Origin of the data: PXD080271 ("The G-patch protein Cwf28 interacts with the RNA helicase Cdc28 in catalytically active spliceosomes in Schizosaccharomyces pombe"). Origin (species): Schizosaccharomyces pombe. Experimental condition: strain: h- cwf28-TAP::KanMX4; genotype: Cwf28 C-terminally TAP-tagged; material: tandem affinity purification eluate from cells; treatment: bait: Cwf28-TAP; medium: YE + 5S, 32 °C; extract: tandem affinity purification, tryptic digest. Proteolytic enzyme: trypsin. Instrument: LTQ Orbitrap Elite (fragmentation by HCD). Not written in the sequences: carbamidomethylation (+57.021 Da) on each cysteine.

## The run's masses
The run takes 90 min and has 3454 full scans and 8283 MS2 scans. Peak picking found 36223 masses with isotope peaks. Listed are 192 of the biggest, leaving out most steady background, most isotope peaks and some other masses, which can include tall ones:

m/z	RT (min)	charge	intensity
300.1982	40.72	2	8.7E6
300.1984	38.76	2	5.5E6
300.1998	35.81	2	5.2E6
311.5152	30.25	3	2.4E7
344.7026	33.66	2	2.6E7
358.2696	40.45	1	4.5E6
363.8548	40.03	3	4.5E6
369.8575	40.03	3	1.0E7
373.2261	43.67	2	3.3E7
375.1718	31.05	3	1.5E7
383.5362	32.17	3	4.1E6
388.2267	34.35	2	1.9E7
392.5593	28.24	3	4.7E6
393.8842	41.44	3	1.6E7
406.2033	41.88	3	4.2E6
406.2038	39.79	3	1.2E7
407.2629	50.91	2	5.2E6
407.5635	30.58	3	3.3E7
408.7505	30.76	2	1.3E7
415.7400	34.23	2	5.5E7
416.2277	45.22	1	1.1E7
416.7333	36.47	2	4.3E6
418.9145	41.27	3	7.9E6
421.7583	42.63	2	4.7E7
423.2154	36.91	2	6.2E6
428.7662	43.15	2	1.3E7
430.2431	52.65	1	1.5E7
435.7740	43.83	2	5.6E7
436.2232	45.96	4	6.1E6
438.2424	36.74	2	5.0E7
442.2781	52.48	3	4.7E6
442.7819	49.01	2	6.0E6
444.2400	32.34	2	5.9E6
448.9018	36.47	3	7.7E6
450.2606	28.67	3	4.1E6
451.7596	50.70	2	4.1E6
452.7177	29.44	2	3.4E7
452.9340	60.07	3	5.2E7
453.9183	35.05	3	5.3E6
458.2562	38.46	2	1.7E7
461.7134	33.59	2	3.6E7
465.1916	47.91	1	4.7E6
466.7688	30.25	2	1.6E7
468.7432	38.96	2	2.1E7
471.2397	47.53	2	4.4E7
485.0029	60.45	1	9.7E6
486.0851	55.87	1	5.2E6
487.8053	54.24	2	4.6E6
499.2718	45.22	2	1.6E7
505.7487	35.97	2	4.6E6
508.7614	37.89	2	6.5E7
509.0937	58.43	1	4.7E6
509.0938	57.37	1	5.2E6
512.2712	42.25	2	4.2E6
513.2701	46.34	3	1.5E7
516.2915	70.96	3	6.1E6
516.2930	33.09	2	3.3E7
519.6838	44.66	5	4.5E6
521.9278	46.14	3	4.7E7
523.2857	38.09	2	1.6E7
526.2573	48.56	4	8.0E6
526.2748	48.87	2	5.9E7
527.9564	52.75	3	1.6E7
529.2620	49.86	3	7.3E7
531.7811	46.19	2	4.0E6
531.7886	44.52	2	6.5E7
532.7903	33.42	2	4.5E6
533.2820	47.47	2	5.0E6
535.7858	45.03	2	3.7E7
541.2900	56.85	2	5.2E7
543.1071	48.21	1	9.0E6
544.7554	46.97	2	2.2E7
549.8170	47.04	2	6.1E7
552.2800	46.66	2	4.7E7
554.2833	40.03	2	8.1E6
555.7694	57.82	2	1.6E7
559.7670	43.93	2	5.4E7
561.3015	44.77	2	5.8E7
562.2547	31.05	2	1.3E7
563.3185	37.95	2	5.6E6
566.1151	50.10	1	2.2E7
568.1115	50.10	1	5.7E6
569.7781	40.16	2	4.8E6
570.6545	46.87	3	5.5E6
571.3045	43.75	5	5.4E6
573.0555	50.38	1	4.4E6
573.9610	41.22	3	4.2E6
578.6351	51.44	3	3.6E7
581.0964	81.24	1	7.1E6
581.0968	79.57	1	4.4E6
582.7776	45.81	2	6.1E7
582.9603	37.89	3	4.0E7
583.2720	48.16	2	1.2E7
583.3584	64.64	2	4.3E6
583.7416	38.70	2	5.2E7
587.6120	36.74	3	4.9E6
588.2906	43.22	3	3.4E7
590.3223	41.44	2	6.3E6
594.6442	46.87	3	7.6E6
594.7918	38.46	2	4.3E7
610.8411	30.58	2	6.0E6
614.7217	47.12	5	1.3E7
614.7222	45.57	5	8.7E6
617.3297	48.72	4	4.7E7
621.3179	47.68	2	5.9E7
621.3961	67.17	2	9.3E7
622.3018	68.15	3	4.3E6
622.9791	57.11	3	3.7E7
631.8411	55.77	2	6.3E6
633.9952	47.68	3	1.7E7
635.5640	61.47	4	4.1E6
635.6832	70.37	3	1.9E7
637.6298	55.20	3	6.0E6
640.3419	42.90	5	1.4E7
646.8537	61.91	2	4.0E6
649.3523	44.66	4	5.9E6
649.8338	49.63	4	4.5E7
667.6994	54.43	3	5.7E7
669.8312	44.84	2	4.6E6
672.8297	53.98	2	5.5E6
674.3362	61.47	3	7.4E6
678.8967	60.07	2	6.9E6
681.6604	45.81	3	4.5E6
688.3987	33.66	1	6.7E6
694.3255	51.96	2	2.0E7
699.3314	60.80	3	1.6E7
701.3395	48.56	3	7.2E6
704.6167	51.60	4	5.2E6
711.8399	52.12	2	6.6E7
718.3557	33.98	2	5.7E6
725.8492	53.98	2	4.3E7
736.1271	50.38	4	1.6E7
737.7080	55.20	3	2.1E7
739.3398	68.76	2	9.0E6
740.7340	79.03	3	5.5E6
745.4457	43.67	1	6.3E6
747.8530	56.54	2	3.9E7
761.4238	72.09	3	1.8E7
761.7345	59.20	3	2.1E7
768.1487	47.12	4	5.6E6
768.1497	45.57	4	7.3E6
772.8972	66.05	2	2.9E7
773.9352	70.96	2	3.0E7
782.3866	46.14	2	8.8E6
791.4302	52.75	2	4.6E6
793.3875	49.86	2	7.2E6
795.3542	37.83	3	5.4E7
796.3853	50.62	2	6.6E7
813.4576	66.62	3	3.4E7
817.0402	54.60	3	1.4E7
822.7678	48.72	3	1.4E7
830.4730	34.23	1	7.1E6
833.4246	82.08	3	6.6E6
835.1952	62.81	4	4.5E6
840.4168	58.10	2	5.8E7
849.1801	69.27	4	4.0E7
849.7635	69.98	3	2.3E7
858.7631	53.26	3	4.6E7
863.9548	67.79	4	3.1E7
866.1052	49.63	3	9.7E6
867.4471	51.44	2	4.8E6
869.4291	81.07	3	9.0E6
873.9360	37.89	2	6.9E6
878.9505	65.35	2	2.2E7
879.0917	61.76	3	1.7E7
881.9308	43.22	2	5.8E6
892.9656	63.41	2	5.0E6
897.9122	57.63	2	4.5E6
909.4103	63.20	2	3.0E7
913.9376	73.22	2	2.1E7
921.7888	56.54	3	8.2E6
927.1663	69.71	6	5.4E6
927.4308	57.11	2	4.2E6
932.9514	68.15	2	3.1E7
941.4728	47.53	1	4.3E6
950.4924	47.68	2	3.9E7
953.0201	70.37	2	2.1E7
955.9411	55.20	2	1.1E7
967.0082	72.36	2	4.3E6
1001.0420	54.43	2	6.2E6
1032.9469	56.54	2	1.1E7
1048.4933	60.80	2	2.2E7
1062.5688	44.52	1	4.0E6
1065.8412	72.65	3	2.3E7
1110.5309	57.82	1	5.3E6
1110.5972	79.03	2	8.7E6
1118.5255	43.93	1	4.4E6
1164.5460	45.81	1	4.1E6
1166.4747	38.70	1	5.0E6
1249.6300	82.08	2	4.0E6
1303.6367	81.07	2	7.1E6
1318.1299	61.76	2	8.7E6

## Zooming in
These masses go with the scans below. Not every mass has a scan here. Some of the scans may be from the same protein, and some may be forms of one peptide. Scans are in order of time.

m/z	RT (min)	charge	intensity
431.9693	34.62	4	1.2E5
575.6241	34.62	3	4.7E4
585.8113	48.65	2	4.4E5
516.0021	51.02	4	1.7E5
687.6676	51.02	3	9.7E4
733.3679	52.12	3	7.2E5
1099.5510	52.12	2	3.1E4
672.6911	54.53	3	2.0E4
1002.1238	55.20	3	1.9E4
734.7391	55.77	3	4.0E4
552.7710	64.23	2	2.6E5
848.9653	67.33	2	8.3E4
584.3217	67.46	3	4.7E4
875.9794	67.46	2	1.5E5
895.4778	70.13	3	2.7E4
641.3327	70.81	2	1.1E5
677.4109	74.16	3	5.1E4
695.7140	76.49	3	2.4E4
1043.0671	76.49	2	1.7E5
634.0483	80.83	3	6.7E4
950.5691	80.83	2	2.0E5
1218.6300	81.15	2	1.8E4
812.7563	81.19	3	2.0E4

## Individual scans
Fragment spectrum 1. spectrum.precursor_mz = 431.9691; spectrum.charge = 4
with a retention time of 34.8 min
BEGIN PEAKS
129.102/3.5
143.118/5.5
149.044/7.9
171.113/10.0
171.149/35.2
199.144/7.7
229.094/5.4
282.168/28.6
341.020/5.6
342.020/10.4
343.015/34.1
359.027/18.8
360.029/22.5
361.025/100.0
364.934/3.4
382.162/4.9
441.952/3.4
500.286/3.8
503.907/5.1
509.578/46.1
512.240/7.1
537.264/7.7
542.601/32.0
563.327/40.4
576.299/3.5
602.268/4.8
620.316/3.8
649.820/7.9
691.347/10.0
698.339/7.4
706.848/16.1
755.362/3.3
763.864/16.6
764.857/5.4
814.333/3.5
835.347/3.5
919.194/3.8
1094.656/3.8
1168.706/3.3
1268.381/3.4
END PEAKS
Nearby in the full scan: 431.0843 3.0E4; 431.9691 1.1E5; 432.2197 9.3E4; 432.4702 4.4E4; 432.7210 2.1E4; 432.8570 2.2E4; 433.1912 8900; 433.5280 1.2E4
Call: VVNNFKDESEPYRK, probability 0.99
From: U2 snRNP component prp10 (prp10, Q10178)
Annotated peaks: 129.102 y1-H2O; 171.149 a2; 199.144 b2; 229.094 internal-NN; 282.168 y4 2+; 509.578 y12 3+; 512.240 y8 2+; 542.601 y13 3+; 563.327 y4; 649.820 y10 2+; 698.339 y11-NH3 2+; 706.848 y11 2+; 763.864 y12 2+

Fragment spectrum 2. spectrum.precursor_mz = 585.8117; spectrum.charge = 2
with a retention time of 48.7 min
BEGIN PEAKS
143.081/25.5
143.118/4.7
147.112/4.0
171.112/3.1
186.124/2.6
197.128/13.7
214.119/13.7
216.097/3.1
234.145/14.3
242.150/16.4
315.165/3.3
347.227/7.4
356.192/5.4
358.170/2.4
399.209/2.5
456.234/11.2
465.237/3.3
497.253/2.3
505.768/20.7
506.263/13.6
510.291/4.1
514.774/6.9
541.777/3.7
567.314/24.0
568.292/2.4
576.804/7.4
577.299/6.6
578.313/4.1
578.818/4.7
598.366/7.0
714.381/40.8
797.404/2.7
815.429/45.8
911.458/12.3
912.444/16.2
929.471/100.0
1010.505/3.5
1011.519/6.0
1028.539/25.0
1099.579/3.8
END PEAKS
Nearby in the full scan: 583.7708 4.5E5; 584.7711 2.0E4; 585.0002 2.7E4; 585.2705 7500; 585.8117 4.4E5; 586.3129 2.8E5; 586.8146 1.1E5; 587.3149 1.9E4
Call: AAVNTFGYISK, probability 0.99
From: U2 snRNP component prp10 (prp10, Q10178)
Annotated peaks: 143.081 b2; 143.118 internal-AV-CO; 147.112 y1; 171.112 internal-AV; 186.124 internal-VN-CO; 214.119 internal-VN; 216.097 internal-NT; 234.145 y2; 242.150 b3; 315.165 internal-VNT; 347.227 y3; 356.192 b4; 399.209 y7-H2O 2+; 456.234 y8-H2O 2+; 465.237 y8 2+; 505.768 y9-H2O 2+; 506.263 y9-NH3 2+; 510.291 y4; 514.774 y9 2+; 541.777 y10-NH3 2+; 567.314 y5; 576.804 prec-H2O 2+; 577.299 prec-NH3 2+; 714.381 y6; 815.429 y7; 911.458 y8-H2O; 912.444 y8-NH3; 929.471 y8; 1011.519 y9-NH3; 1028.539 y9; 1099.579 y10

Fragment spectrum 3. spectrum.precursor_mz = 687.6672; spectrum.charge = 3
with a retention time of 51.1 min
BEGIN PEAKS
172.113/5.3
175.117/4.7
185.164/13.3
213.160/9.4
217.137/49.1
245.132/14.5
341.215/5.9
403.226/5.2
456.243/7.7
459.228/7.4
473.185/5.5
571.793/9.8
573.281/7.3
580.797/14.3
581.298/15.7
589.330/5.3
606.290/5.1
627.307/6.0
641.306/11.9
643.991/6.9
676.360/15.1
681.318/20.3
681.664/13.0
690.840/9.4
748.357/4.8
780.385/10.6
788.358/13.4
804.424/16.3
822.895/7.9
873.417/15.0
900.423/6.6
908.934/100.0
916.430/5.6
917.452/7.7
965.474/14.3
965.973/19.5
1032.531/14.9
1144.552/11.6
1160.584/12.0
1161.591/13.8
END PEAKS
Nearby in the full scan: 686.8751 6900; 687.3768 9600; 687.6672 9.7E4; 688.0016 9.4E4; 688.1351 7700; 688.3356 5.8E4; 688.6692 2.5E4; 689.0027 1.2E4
Call: MIATMRPDIDHVDEYVR, probability 0.99
From: U2 snRNP component prp10 (prp10, Q10178)
Annotated peaks: 175.117 y1; 217.137 a2; 245.132 b2; 459.228 y7 2+; 573.281 y9 2+; 606.290 y15 3+; 641.306 b11 2+; 643.991 y16 3+; 681.318 y5; 681.664 prec-H2O 3+; 690.840 b12 2+; 748.357 b13 2+; 780.385 y6; 822.895 y13 2+; 873.417 y14 2+; 900.423 y7-NH3; 908.934 y15 2+; 916.430 b8; 917.452 y7; 965.474 y16 2+; 965.973 y16 2+ iso1; 1144.552 b10

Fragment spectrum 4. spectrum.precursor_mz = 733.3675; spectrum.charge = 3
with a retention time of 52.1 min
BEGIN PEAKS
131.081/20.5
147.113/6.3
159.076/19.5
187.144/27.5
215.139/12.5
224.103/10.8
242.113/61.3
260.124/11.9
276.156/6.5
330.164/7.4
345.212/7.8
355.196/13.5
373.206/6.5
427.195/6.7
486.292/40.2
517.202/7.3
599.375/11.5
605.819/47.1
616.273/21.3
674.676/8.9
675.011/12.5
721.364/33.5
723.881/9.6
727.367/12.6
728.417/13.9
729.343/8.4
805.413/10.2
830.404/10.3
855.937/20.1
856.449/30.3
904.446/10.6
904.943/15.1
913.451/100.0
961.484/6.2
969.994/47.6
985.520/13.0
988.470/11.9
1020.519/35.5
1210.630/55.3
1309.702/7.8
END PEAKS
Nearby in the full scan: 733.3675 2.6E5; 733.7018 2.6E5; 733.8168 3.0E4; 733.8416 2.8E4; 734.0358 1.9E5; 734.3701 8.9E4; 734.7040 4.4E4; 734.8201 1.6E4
Call: GTTLDTYHVPQEQELPLEK, probability 0.99
From: U2 snRNP component prp10 (prp10, Q10178)
Annotated peaks: 131.081 a2; 147.113 y1; 159.076 b2; 187.144 internal-TL-CO; 215.139 internal-TL; 242.113 b3-H2O; 260.124 b3; 276.156 y2; 330.164 internal-TLD; 345.212 a4; 355.196 b4-H2O; 373.206 b4; 486.292 y4; 517.202 internal-DTYH; 599.375 y5; 605.819 y10 2+; 723.881 y12 2+; 727.367 prec-H2O 3+; 728.417 y6; 805.413 y13 2+; 855.937 y14 2+; 904.446 y15-H2O 2+; 904.943 y15-NH3 2+; 913.451 y15 2+; 961.484 y16-NH3 2+; 969.994 y16 2+; 985.520 y8; 988.470 b9; 1020.519 y17 2+; 1210.630 y10; 1309.702 y11

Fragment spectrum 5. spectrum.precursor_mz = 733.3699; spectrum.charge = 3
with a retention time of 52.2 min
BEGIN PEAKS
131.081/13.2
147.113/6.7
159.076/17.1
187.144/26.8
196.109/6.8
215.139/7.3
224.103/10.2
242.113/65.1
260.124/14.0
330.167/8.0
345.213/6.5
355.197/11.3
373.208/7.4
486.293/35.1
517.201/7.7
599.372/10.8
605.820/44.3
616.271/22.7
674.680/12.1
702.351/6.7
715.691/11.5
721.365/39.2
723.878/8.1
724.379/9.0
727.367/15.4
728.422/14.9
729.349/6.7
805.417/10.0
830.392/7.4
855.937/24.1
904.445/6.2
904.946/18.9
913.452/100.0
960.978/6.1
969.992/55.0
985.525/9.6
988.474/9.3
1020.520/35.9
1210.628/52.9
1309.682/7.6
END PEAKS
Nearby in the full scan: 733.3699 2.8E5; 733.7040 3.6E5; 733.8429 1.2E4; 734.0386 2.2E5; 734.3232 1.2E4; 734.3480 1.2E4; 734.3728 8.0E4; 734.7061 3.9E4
Same precursor as scan 4 and at about the same time. Shared peaks include scan 4's y10, y10 2+, y12 2+, y13 2+, y14 2+, y15 2+, y16 2+ and y17 2+.
Call: GTTLDTYHVPQEQELPLEK, probability 0.99
From: U2 snRNP component prp10 (prp10, Q10178)
Annotated peaks: 131.081 a2; 147.113 y1; 159.076 b2; 187.144 internal-TL-CO; 215.139 internal-TL; 242.113 b3-H2O; 260.124 b3; 330.167 internal-TLD; 345.213 a4; 355.197 b4-H2O; 373.208 b4; 486.293 y4; 517.201 internal-DTYH; 599.372 y5; 605.820 y10 2+; 723.878 y12 2+; 724.379 y12 2+ iso1; 727.367 prec-H2O 3+; 728.422 y6; 805.417 y13 2+; 855.937 y14 2+; 904.445 y15-H2O 2+; 904.946 y15-NH3 2+; 913.452 y15 2+; 960.978 y16-H2O 2+; 969.992 y16 2+; 985.525 y8; 988.474 b9; 1020.520 y17 2+; 1210.628 y10

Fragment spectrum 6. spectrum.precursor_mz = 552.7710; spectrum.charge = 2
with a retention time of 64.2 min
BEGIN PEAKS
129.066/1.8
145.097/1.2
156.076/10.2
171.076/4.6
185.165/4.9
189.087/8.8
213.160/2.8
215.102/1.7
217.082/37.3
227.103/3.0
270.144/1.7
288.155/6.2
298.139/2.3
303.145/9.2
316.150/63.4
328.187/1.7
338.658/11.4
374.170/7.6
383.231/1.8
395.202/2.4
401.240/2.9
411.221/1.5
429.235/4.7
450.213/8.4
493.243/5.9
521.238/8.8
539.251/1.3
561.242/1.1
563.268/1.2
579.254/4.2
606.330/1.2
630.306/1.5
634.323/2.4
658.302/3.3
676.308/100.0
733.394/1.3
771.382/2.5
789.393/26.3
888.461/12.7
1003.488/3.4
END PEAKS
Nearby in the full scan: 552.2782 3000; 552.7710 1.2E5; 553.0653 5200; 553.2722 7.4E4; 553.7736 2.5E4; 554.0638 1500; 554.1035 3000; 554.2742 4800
Call: TDVLPEFFH, probability 0.99
From: U2 snRNP component prp10 (prp10, Q10178)
Annotated peaks: 156.076 y1; 185.165 internal-VL-CO; 189.087 a2; 213.160 internal-VL; 215.102 internal-DV; 217.082 b2; 227.103 internal-PE; 288.155 a3; 298.139 b3-H2O; 303.145 y2; 316.150 b3; 328.187 internal-DVL; 338.658 y5 2+; 374.170 internal-PEF; 395.202 y6 2+; 401.240 a4; 411.221 b4-H2O; 429.235 b4; 450.213 y3; 493.243 y8-H2O 2+; 521.238 internal-PEFF; 561.242 y4-H2O; 579.254 y4; 658.302 y5-H2O; 676.308 y5; 771.382 y6-H2O; 789.393 y6; 888.461 y7; 1003.488 y8

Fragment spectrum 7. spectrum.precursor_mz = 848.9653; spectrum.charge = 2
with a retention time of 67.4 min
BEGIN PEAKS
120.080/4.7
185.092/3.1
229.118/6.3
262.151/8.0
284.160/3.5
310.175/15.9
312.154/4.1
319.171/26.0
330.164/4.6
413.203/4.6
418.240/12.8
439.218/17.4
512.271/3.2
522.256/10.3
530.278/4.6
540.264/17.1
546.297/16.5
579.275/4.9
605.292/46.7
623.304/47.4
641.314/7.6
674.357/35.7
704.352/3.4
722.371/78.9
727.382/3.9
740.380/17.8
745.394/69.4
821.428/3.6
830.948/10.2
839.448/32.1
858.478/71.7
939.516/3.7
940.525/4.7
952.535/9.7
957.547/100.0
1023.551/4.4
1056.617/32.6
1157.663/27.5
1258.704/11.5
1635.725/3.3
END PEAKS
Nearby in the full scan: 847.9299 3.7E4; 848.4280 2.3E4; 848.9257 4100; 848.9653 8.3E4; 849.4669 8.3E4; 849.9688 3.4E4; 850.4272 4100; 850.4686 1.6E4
Call: (-17.03)-QVVETTVVLAQQVGSR, probability 0.99
From: U2 snRNP component prp10 (prp10, Q10178)
Annotated peaks: 229.118 internal-VE; 262.151 y2; 310.175 b3; 312.154 internal-VET-H2O; 319.171 y3; 330.164 internal-VET; 418.240 y4; 439.218 b4; 512.271 a5; 522.256 b5-H2O; 540.264 b5; 546.297 y5; 623.304 b6-H2O; 641.314 b6; 674.357 y6; 722.371 b7-H2O; 727.382 y7-H2O; 740.380 b7; 745.394 y7; 839.448 b8; 858.478 y8; 940.525 y9-NH3; 952.535 b9; 957.547 y9; 1056.617 y10; 1157.663 y11; 1258.704 y12

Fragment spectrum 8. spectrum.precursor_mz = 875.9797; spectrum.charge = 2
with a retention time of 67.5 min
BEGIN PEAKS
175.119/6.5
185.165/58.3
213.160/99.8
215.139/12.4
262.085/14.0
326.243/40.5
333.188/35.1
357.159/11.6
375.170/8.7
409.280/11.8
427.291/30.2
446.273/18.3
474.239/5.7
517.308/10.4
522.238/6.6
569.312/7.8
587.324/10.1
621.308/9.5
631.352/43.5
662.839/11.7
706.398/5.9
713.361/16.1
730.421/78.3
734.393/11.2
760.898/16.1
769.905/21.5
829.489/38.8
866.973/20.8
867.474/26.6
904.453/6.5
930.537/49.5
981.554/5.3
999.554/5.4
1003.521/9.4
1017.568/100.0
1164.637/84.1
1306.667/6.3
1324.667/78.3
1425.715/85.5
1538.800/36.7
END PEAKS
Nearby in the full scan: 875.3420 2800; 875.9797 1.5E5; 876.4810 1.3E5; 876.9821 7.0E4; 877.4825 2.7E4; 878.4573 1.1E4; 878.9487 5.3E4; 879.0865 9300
Call: VILTCFSTVVNALGTR, probability 0.99
From: U2 snRNP component prp10 (prp10, Q10178)
Annotated peaks: 175.119 y1; 185.165 a2; 213.160 b2; 215.139 internal-LT; 262.085 internal-TC; 326.243 b3; 333.188 y3; 357.159 internal-LTC-H2O; 375.170 internal-LTC; 409.280 b4-H2O; 427.291 b4; 446.273 y4; 517.308 y5; 522.238 internal-LTCF; 569.312 b5-H2O; 587.324 b5; 631.352 y6; 662.839 y12 2+; 706.398 a6; 713.361 y13 2+; 730.421 y7; 734.393 b6; 760.898 y14-H2O 2+; 769.905 y14 2+; 829.489 y8; 866.973 prec-H2O 2+; 867.474 prec-NH3 2+; 904.453 b8-H2O; 930.537 y9; 999.554 y10-H2O; 1003.521 b9-H2O; 1017.568 y10; 1164.637 y11; 1306.667 y12-H2O; 1324.667 y12; 1425.715 y13; 1538.800 y14

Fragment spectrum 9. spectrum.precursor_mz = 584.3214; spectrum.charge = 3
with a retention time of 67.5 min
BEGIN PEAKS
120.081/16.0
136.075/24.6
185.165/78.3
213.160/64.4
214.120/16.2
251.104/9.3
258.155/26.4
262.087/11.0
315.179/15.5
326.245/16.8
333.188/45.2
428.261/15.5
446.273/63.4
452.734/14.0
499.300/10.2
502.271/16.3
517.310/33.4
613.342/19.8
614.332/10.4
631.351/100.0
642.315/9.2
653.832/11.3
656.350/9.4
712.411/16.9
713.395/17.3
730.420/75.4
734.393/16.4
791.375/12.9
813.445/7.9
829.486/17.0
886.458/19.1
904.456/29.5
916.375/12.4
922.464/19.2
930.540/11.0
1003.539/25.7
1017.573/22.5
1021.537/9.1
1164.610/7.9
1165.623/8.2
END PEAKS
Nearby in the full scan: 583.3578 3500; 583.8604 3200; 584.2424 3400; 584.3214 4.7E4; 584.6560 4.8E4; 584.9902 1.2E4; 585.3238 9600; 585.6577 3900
The same neutral mass as scan 8, at another charge and at about the same time. Shared peaks include that scan's y3, y4, y5, y6, y7, y8, y9 and y10.
Call: VILTCFSTVVNALGTR, probability 0.99
From: U2 snRNP component prp10 (prp10, Q10178)
Annotated peaks: 120.081 imm F; 185.165 a2; 213.160 b2; 214.120 internal-VN; 258.155 y2-H2O; 262.087 internal-TC; 315.179 y3-H2O; 326.245 b3; 333.188 y3; 428.261 y4-H2O; 446.273 y4; 499.300 y5-H2O; 517.310 y5; 613.342 y6-H2O; 614.332 y6-NH3; 631.351 y6; 653.832 y12-H2O 2+; 712.411 y7-H2O; 713.395 y7-NH3; 730.420 y7; 734.393 b6; 829.486 y8; 904.456 b8-H2O; 922.464 b8; 930.540 y9; 1003.539 b9-H2O; 1017.573 y10; 1021.537 b9

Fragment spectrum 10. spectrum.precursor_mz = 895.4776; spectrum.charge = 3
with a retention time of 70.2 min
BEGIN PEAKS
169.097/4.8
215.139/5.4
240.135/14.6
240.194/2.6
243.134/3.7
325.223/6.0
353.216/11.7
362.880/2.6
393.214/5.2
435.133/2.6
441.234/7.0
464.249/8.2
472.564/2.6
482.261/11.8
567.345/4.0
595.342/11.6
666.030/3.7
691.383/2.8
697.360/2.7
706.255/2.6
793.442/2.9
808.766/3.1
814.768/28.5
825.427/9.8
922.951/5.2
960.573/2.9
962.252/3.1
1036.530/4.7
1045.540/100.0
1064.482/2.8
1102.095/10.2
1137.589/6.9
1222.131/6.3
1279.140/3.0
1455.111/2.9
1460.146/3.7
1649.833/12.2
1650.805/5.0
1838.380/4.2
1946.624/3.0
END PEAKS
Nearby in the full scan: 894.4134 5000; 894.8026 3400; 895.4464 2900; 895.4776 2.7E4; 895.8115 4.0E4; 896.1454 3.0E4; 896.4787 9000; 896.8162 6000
Call: ELPAALPTEIPGVGDLAFFKQEDVK, probability 0.90
From: U2 snRNP component prp10 (prp10, Q10178)
Annotated peaks: 169.097 internal-PA; 215.139 a2; 240.135 internal-PAA; 243.134 b2; 353.216 internal-LPAA; 393.214 b4-H2O; 441.234 internal-LPTE; 464.249 b5-H2O; 482.261 b5; 567.345 a6; 595.342 b6; 793.442 b8; 814.768 y23 3+; 825.427 y15 2+; 1036.530 y19-H2O 2+; 1045.540 y19 2+; 1102.095 y20 2+; 1137.589 y21 2+; 1649.833 y15

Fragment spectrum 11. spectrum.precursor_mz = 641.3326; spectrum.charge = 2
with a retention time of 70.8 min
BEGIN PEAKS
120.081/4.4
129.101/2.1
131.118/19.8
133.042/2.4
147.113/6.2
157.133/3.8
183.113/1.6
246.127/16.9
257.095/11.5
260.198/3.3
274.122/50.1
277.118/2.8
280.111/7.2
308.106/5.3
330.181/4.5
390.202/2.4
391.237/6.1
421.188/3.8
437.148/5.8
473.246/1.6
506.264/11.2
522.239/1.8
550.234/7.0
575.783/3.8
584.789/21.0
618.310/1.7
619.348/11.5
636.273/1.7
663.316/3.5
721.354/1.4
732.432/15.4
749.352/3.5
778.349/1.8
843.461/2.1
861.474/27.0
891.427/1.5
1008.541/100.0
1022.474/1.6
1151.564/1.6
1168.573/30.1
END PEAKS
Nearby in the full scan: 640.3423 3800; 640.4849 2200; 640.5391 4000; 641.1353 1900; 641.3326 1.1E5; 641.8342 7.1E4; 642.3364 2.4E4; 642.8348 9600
Call: ICFELIDMLK, probability 0.99
From: U2 snRNP component prp10 (prp10, Q10178)
Annotated peaks: 120.081 imm F; 129.101 y1-H2O; 133.042 imm C(cam); 147.113 y1; 246.127 a2; 260.198 y2; 274.122 b2; 277.118 internal-FE; 280.111 internal-CF-CO; 308.106 internal-CF; 390.202 internal-FEL; 391.237 y3; 421.188 b3; 437.148 internal-CFE; 473.246 internal-LIDM; 506.264 y4; 522.239 a4; 550.234 b4; 575.783 y9-H2O 2+; 584.789 y9 2+; 619.348 y5; 663.316 b5; 732.432 y6; 843.461 y7-H2O; 861.474 y7; 891.427 b7; 1008.541 y8; 1022.474 b8; 1168.573 y9

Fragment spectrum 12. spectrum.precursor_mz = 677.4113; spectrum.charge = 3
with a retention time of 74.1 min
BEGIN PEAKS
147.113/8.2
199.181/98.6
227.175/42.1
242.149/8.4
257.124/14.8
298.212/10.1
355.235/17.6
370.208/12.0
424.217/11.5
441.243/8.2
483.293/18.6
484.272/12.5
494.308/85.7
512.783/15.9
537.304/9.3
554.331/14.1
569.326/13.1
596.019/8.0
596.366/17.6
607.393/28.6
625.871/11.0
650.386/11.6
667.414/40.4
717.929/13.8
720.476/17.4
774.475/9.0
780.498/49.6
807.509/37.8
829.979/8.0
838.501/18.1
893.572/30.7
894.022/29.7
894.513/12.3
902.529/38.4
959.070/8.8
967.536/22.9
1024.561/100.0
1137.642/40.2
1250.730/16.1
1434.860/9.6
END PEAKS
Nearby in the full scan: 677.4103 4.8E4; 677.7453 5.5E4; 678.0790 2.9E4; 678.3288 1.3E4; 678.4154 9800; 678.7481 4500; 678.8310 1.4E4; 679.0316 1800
Call: IIQQIALLLGCSILPHLK, probability 0.99
From: U2 snRNP component prp10 (prp10, Q10178)
Annotated peaks: 147.113 y1; 199.181 a2; 227.175 b2; 242.149 internal-IQ; 257.124 internal-QQ; 298.212 internal-IAL; 355.235 b3; 370.208 internal-IQQ; 441.243 internal-QQIA; 483.293 b4; 484.272 y8 2+; 494.308 y4; 512.783 y9 2+; 569.326 y10 2+; 607.393 y5; 625.871 y11 2+; 650.386 b6-NH3; 667.414 b6; 717.929 y13 2+; 720.476 y6; 774.475 y14 2+; 780.498 b7; 807.509 y7; 829.979 y15-NH3 2+; 838.501 y15 2+; 894.022 y16-NH3 2+; 902.529 y16 2+; 959.070 y17 2+; 967.536 y8; 1024.561 y9; 1137.642 y10; 1250.730 y11; 1434.860 y13

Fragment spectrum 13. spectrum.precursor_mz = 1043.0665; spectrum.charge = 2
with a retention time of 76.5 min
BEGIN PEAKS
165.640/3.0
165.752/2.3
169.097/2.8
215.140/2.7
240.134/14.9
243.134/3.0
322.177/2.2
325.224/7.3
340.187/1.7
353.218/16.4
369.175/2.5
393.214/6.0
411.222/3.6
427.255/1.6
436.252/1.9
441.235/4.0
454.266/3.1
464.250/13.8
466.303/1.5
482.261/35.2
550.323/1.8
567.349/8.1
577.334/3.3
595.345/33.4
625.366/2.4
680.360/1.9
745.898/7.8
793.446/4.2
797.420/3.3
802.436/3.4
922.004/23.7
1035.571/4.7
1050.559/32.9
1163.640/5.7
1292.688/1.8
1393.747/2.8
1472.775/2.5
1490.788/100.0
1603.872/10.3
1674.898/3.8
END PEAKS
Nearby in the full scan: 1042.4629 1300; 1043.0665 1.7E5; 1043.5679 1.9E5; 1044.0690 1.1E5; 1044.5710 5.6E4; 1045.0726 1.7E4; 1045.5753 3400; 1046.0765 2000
Relative to scan 10, the neutral mass is about 599.29 Da lighter. The peaks in common include scan 10's b2, b5, b6 and b8. Moved by the same mass, divided by the ion's charge: that scan's y15 to 1050.559 (y10 here), y19 2+ to 745.898 (y14 2+ here), y20 2+ to 802.436 (y15 2+ here).
Call: ELPAALPTEIPGVGDLAFFK, probability 0.99
From: U2 snRNP component prp10 (prp10, Q10178)
Annotated peaks: 169.097 internal-PA; 215.140 a2; 240.134 internal-PAA; 243.134 b2; 322.177 b3-H2O; 340.187 b3; 353.218 internal-LPAA; 393.214 b4-H2O; 411.222 b4; 441.235 internal-LPTE; 454.266 a5; 464.250 b5-H2O; 482.261 b5; 567.349 a6; 577.334 b6-H2O; 595.345 b6; 625.366 y5; 745.898 y14 2+; 793.446 b8; 797.420 y7; 802.436 y15 2+; 922.004 y18 2+; 1035.571 b10; 1050.559 y10; 1163.640 y11; 1292.688 y12; 1393.747 y13; 1472.775 y14-H2O; 1490.788 y14; 1603.872 y15; 1674.898 y16

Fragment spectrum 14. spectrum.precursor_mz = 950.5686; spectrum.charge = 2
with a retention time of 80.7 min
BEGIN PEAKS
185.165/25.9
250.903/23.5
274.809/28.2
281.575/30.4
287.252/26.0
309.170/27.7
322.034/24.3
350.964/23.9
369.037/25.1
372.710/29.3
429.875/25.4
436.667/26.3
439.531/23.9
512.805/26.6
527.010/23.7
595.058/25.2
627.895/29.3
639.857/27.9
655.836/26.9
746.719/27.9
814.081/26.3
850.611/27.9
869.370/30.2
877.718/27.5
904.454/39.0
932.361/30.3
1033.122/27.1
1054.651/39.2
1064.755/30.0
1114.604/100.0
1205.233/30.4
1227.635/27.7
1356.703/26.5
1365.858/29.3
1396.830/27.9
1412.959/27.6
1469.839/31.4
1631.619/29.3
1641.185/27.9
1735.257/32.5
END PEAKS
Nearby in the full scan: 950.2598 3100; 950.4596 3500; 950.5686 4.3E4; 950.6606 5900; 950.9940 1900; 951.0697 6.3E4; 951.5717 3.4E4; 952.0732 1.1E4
Call: AFSVVASALGVPALLPFLK, probability 0.60
From: U2 snRNP component prp10 (prp10, Q10178), if the peptide is right
Annotated peaks: 1054.651 y10; 1396.830 b15

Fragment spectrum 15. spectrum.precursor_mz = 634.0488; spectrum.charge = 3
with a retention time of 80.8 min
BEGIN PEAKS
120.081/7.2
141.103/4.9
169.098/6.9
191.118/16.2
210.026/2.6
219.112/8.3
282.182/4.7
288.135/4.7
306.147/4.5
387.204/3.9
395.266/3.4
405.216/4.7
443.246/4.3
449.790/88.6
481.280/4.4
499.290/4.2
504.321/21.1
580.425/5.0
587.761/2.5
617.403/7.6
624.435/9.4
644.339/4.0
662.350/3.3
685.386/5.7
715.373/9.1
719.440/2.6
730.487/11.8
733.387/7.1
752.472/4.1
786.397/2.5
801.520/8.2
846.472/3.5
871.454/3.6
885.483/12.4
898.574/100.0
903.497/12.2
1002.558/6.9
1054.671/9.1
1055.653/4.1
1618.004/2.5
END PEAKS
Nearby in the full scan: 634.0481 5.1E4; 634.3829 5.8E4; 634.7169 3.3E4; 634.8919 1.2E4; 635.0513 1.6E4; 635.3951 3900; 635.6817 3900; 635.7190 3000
Call: AFSVVASALGVPALLPFLK, probability 0.99
From: U2 snRNP component prp10 (prp10, Q10178)
Annotated peaks: 120.081 imm F; 141.103 internal-PA-CO; 169.098 internal-PA; 191.118 a2; 219.112 b2; 282.182 internal-PAL; 288.135 b3-H2O; 306.147 b3; 387.204 b4-H2O; 395.266 internal-PALL; 405.216 b4; 449.790 y8 2+; 504.321 y4; 617.403 y5; 644.339 b7-H2O; 662.350 b7; 715.373 b8-H2O; 730.487 y6; 733.387 b8; 801.520 y7; 846.472 b9; 885.483 b10-H2O; 898.574 y8; 903.497 b10; 1002.558 b11; 1054.671 y10

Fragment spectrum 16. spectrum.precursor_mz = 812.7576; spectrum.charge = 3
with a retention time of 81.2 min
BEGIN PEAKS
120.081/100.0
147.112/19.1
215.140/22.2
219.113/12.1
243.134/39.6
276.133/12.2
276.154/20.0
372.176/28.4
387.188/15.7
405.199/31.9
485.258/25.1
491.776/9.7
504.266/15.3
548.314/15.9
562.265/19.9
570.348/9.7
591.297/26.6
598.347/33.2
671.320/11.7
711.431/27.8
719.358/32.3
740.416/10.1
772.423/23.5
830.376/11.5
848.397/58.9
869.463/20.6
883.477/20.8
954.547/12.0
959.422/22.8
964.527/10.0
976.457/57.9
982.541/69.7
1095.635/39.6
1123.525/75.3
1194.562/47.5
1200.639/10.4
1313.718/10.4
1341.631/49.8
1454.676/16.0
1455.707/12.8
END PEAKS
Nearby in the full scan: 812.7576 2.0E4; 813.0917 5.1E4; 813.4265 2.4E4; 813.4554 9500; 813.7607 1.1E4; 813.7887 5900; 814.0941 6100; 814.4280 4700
Call: LEELLLDGVLFAFQEQSVEEK, probability 0.99
From: U2 snRNP component prp10 (prp10, Q10178)
Annotated peaks: 120.081 imm F; 147.112 y1; 215.140 a2; 219.113 internal-FA; 243.134 b2; 276.133 internal-FQ; 276.154 y2; 372.176 b3; 387.188 y3-H2O; 405.199 y3; 485.258 b4; 504.266 y4; 562.265 y9 2+; 570.348 a5; 591.297 y5; 598.347 b5; 671.320 y11 2+; 711.431 b6; 719.358 y6; 848.397 y7; 883.477 b8; 954.547 a9; 959.422 y8-NH3; 964.527 b9-H2O; 976.457 y8; 982.541 b9; 1095.635 b10; 1123.525 y9; 1194.562 y10; 1341.631 y11

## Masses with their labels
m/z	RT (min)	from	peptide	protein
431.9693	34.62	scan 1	VVNNFKDESEPYRK	prp10
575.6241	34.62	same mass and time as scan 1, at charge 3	VVNNFKDESEPYRK	prp10
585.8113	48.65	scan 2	AAVNTFGYISK	prp10
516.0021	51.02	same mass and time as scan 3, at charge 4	MIATMRPDIDHVDEYVR	prp10
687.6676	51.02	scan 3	MIATMRPDIDHVDEYVR	prp10
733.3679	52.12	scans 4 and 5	GTTLDTYHVPQEQELPLEK	prp10
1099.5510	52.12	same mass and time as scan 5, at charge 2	GTTLDTYHVPQEQELPLEK	prp10
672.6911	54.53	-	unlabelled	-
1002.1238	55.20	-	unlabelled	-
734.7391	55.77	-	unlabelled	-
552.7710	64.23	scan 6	TDVLPEFFH	prp10
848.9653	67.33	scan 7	(-17.03)-QVVETTVVLAQQVGSR	prp10
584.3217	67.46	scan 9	VILTCFSTVVNALGTR	prp10
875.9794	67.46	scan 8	VILTCFSTVVNALGTR	prp10
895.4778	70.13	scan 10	ELPAALPTEIPGVGDLAFFKQEDVK	prp10
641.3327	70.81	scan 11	ICFELIDMLK	prp10
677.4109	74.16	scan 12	IIQQIALLLGCSILPHLK	prp10
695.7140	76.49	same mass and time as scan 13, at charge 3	ELPAALPTEIPGVGDLAFFK	prp10
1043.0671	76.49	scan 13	ELPAALPTEIPGVGDLAFFK	prp10
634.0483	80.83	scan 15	AFSVVASALGVPALLPFLK	prp10
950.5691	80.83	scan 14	AFSVVASALGVPALLPFLK (uncertain)	prp10, if the peptide is right
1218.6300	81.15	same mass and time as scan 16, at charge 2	LEELLLDGVLFAFQEQSVEEK	prp10
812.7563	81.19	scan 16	LEELLLDGVLFAFQEQSVEEK	prp10

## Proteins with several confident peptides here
- Scans 1, 2, 3, 4, 5, 6, 7, 8, 9, 10, 11, 12, 13, 15 and 16: 13 peptides of U2 snRNP component prp10 (prp10, Q10178). These scans cover residues 331-374, 510-526, 532-550, 568-585, 709-717, 733-748, 754-767, 789-825, 959-968 and 977-987 of its 1205 residues. Scan 14 may belong here too.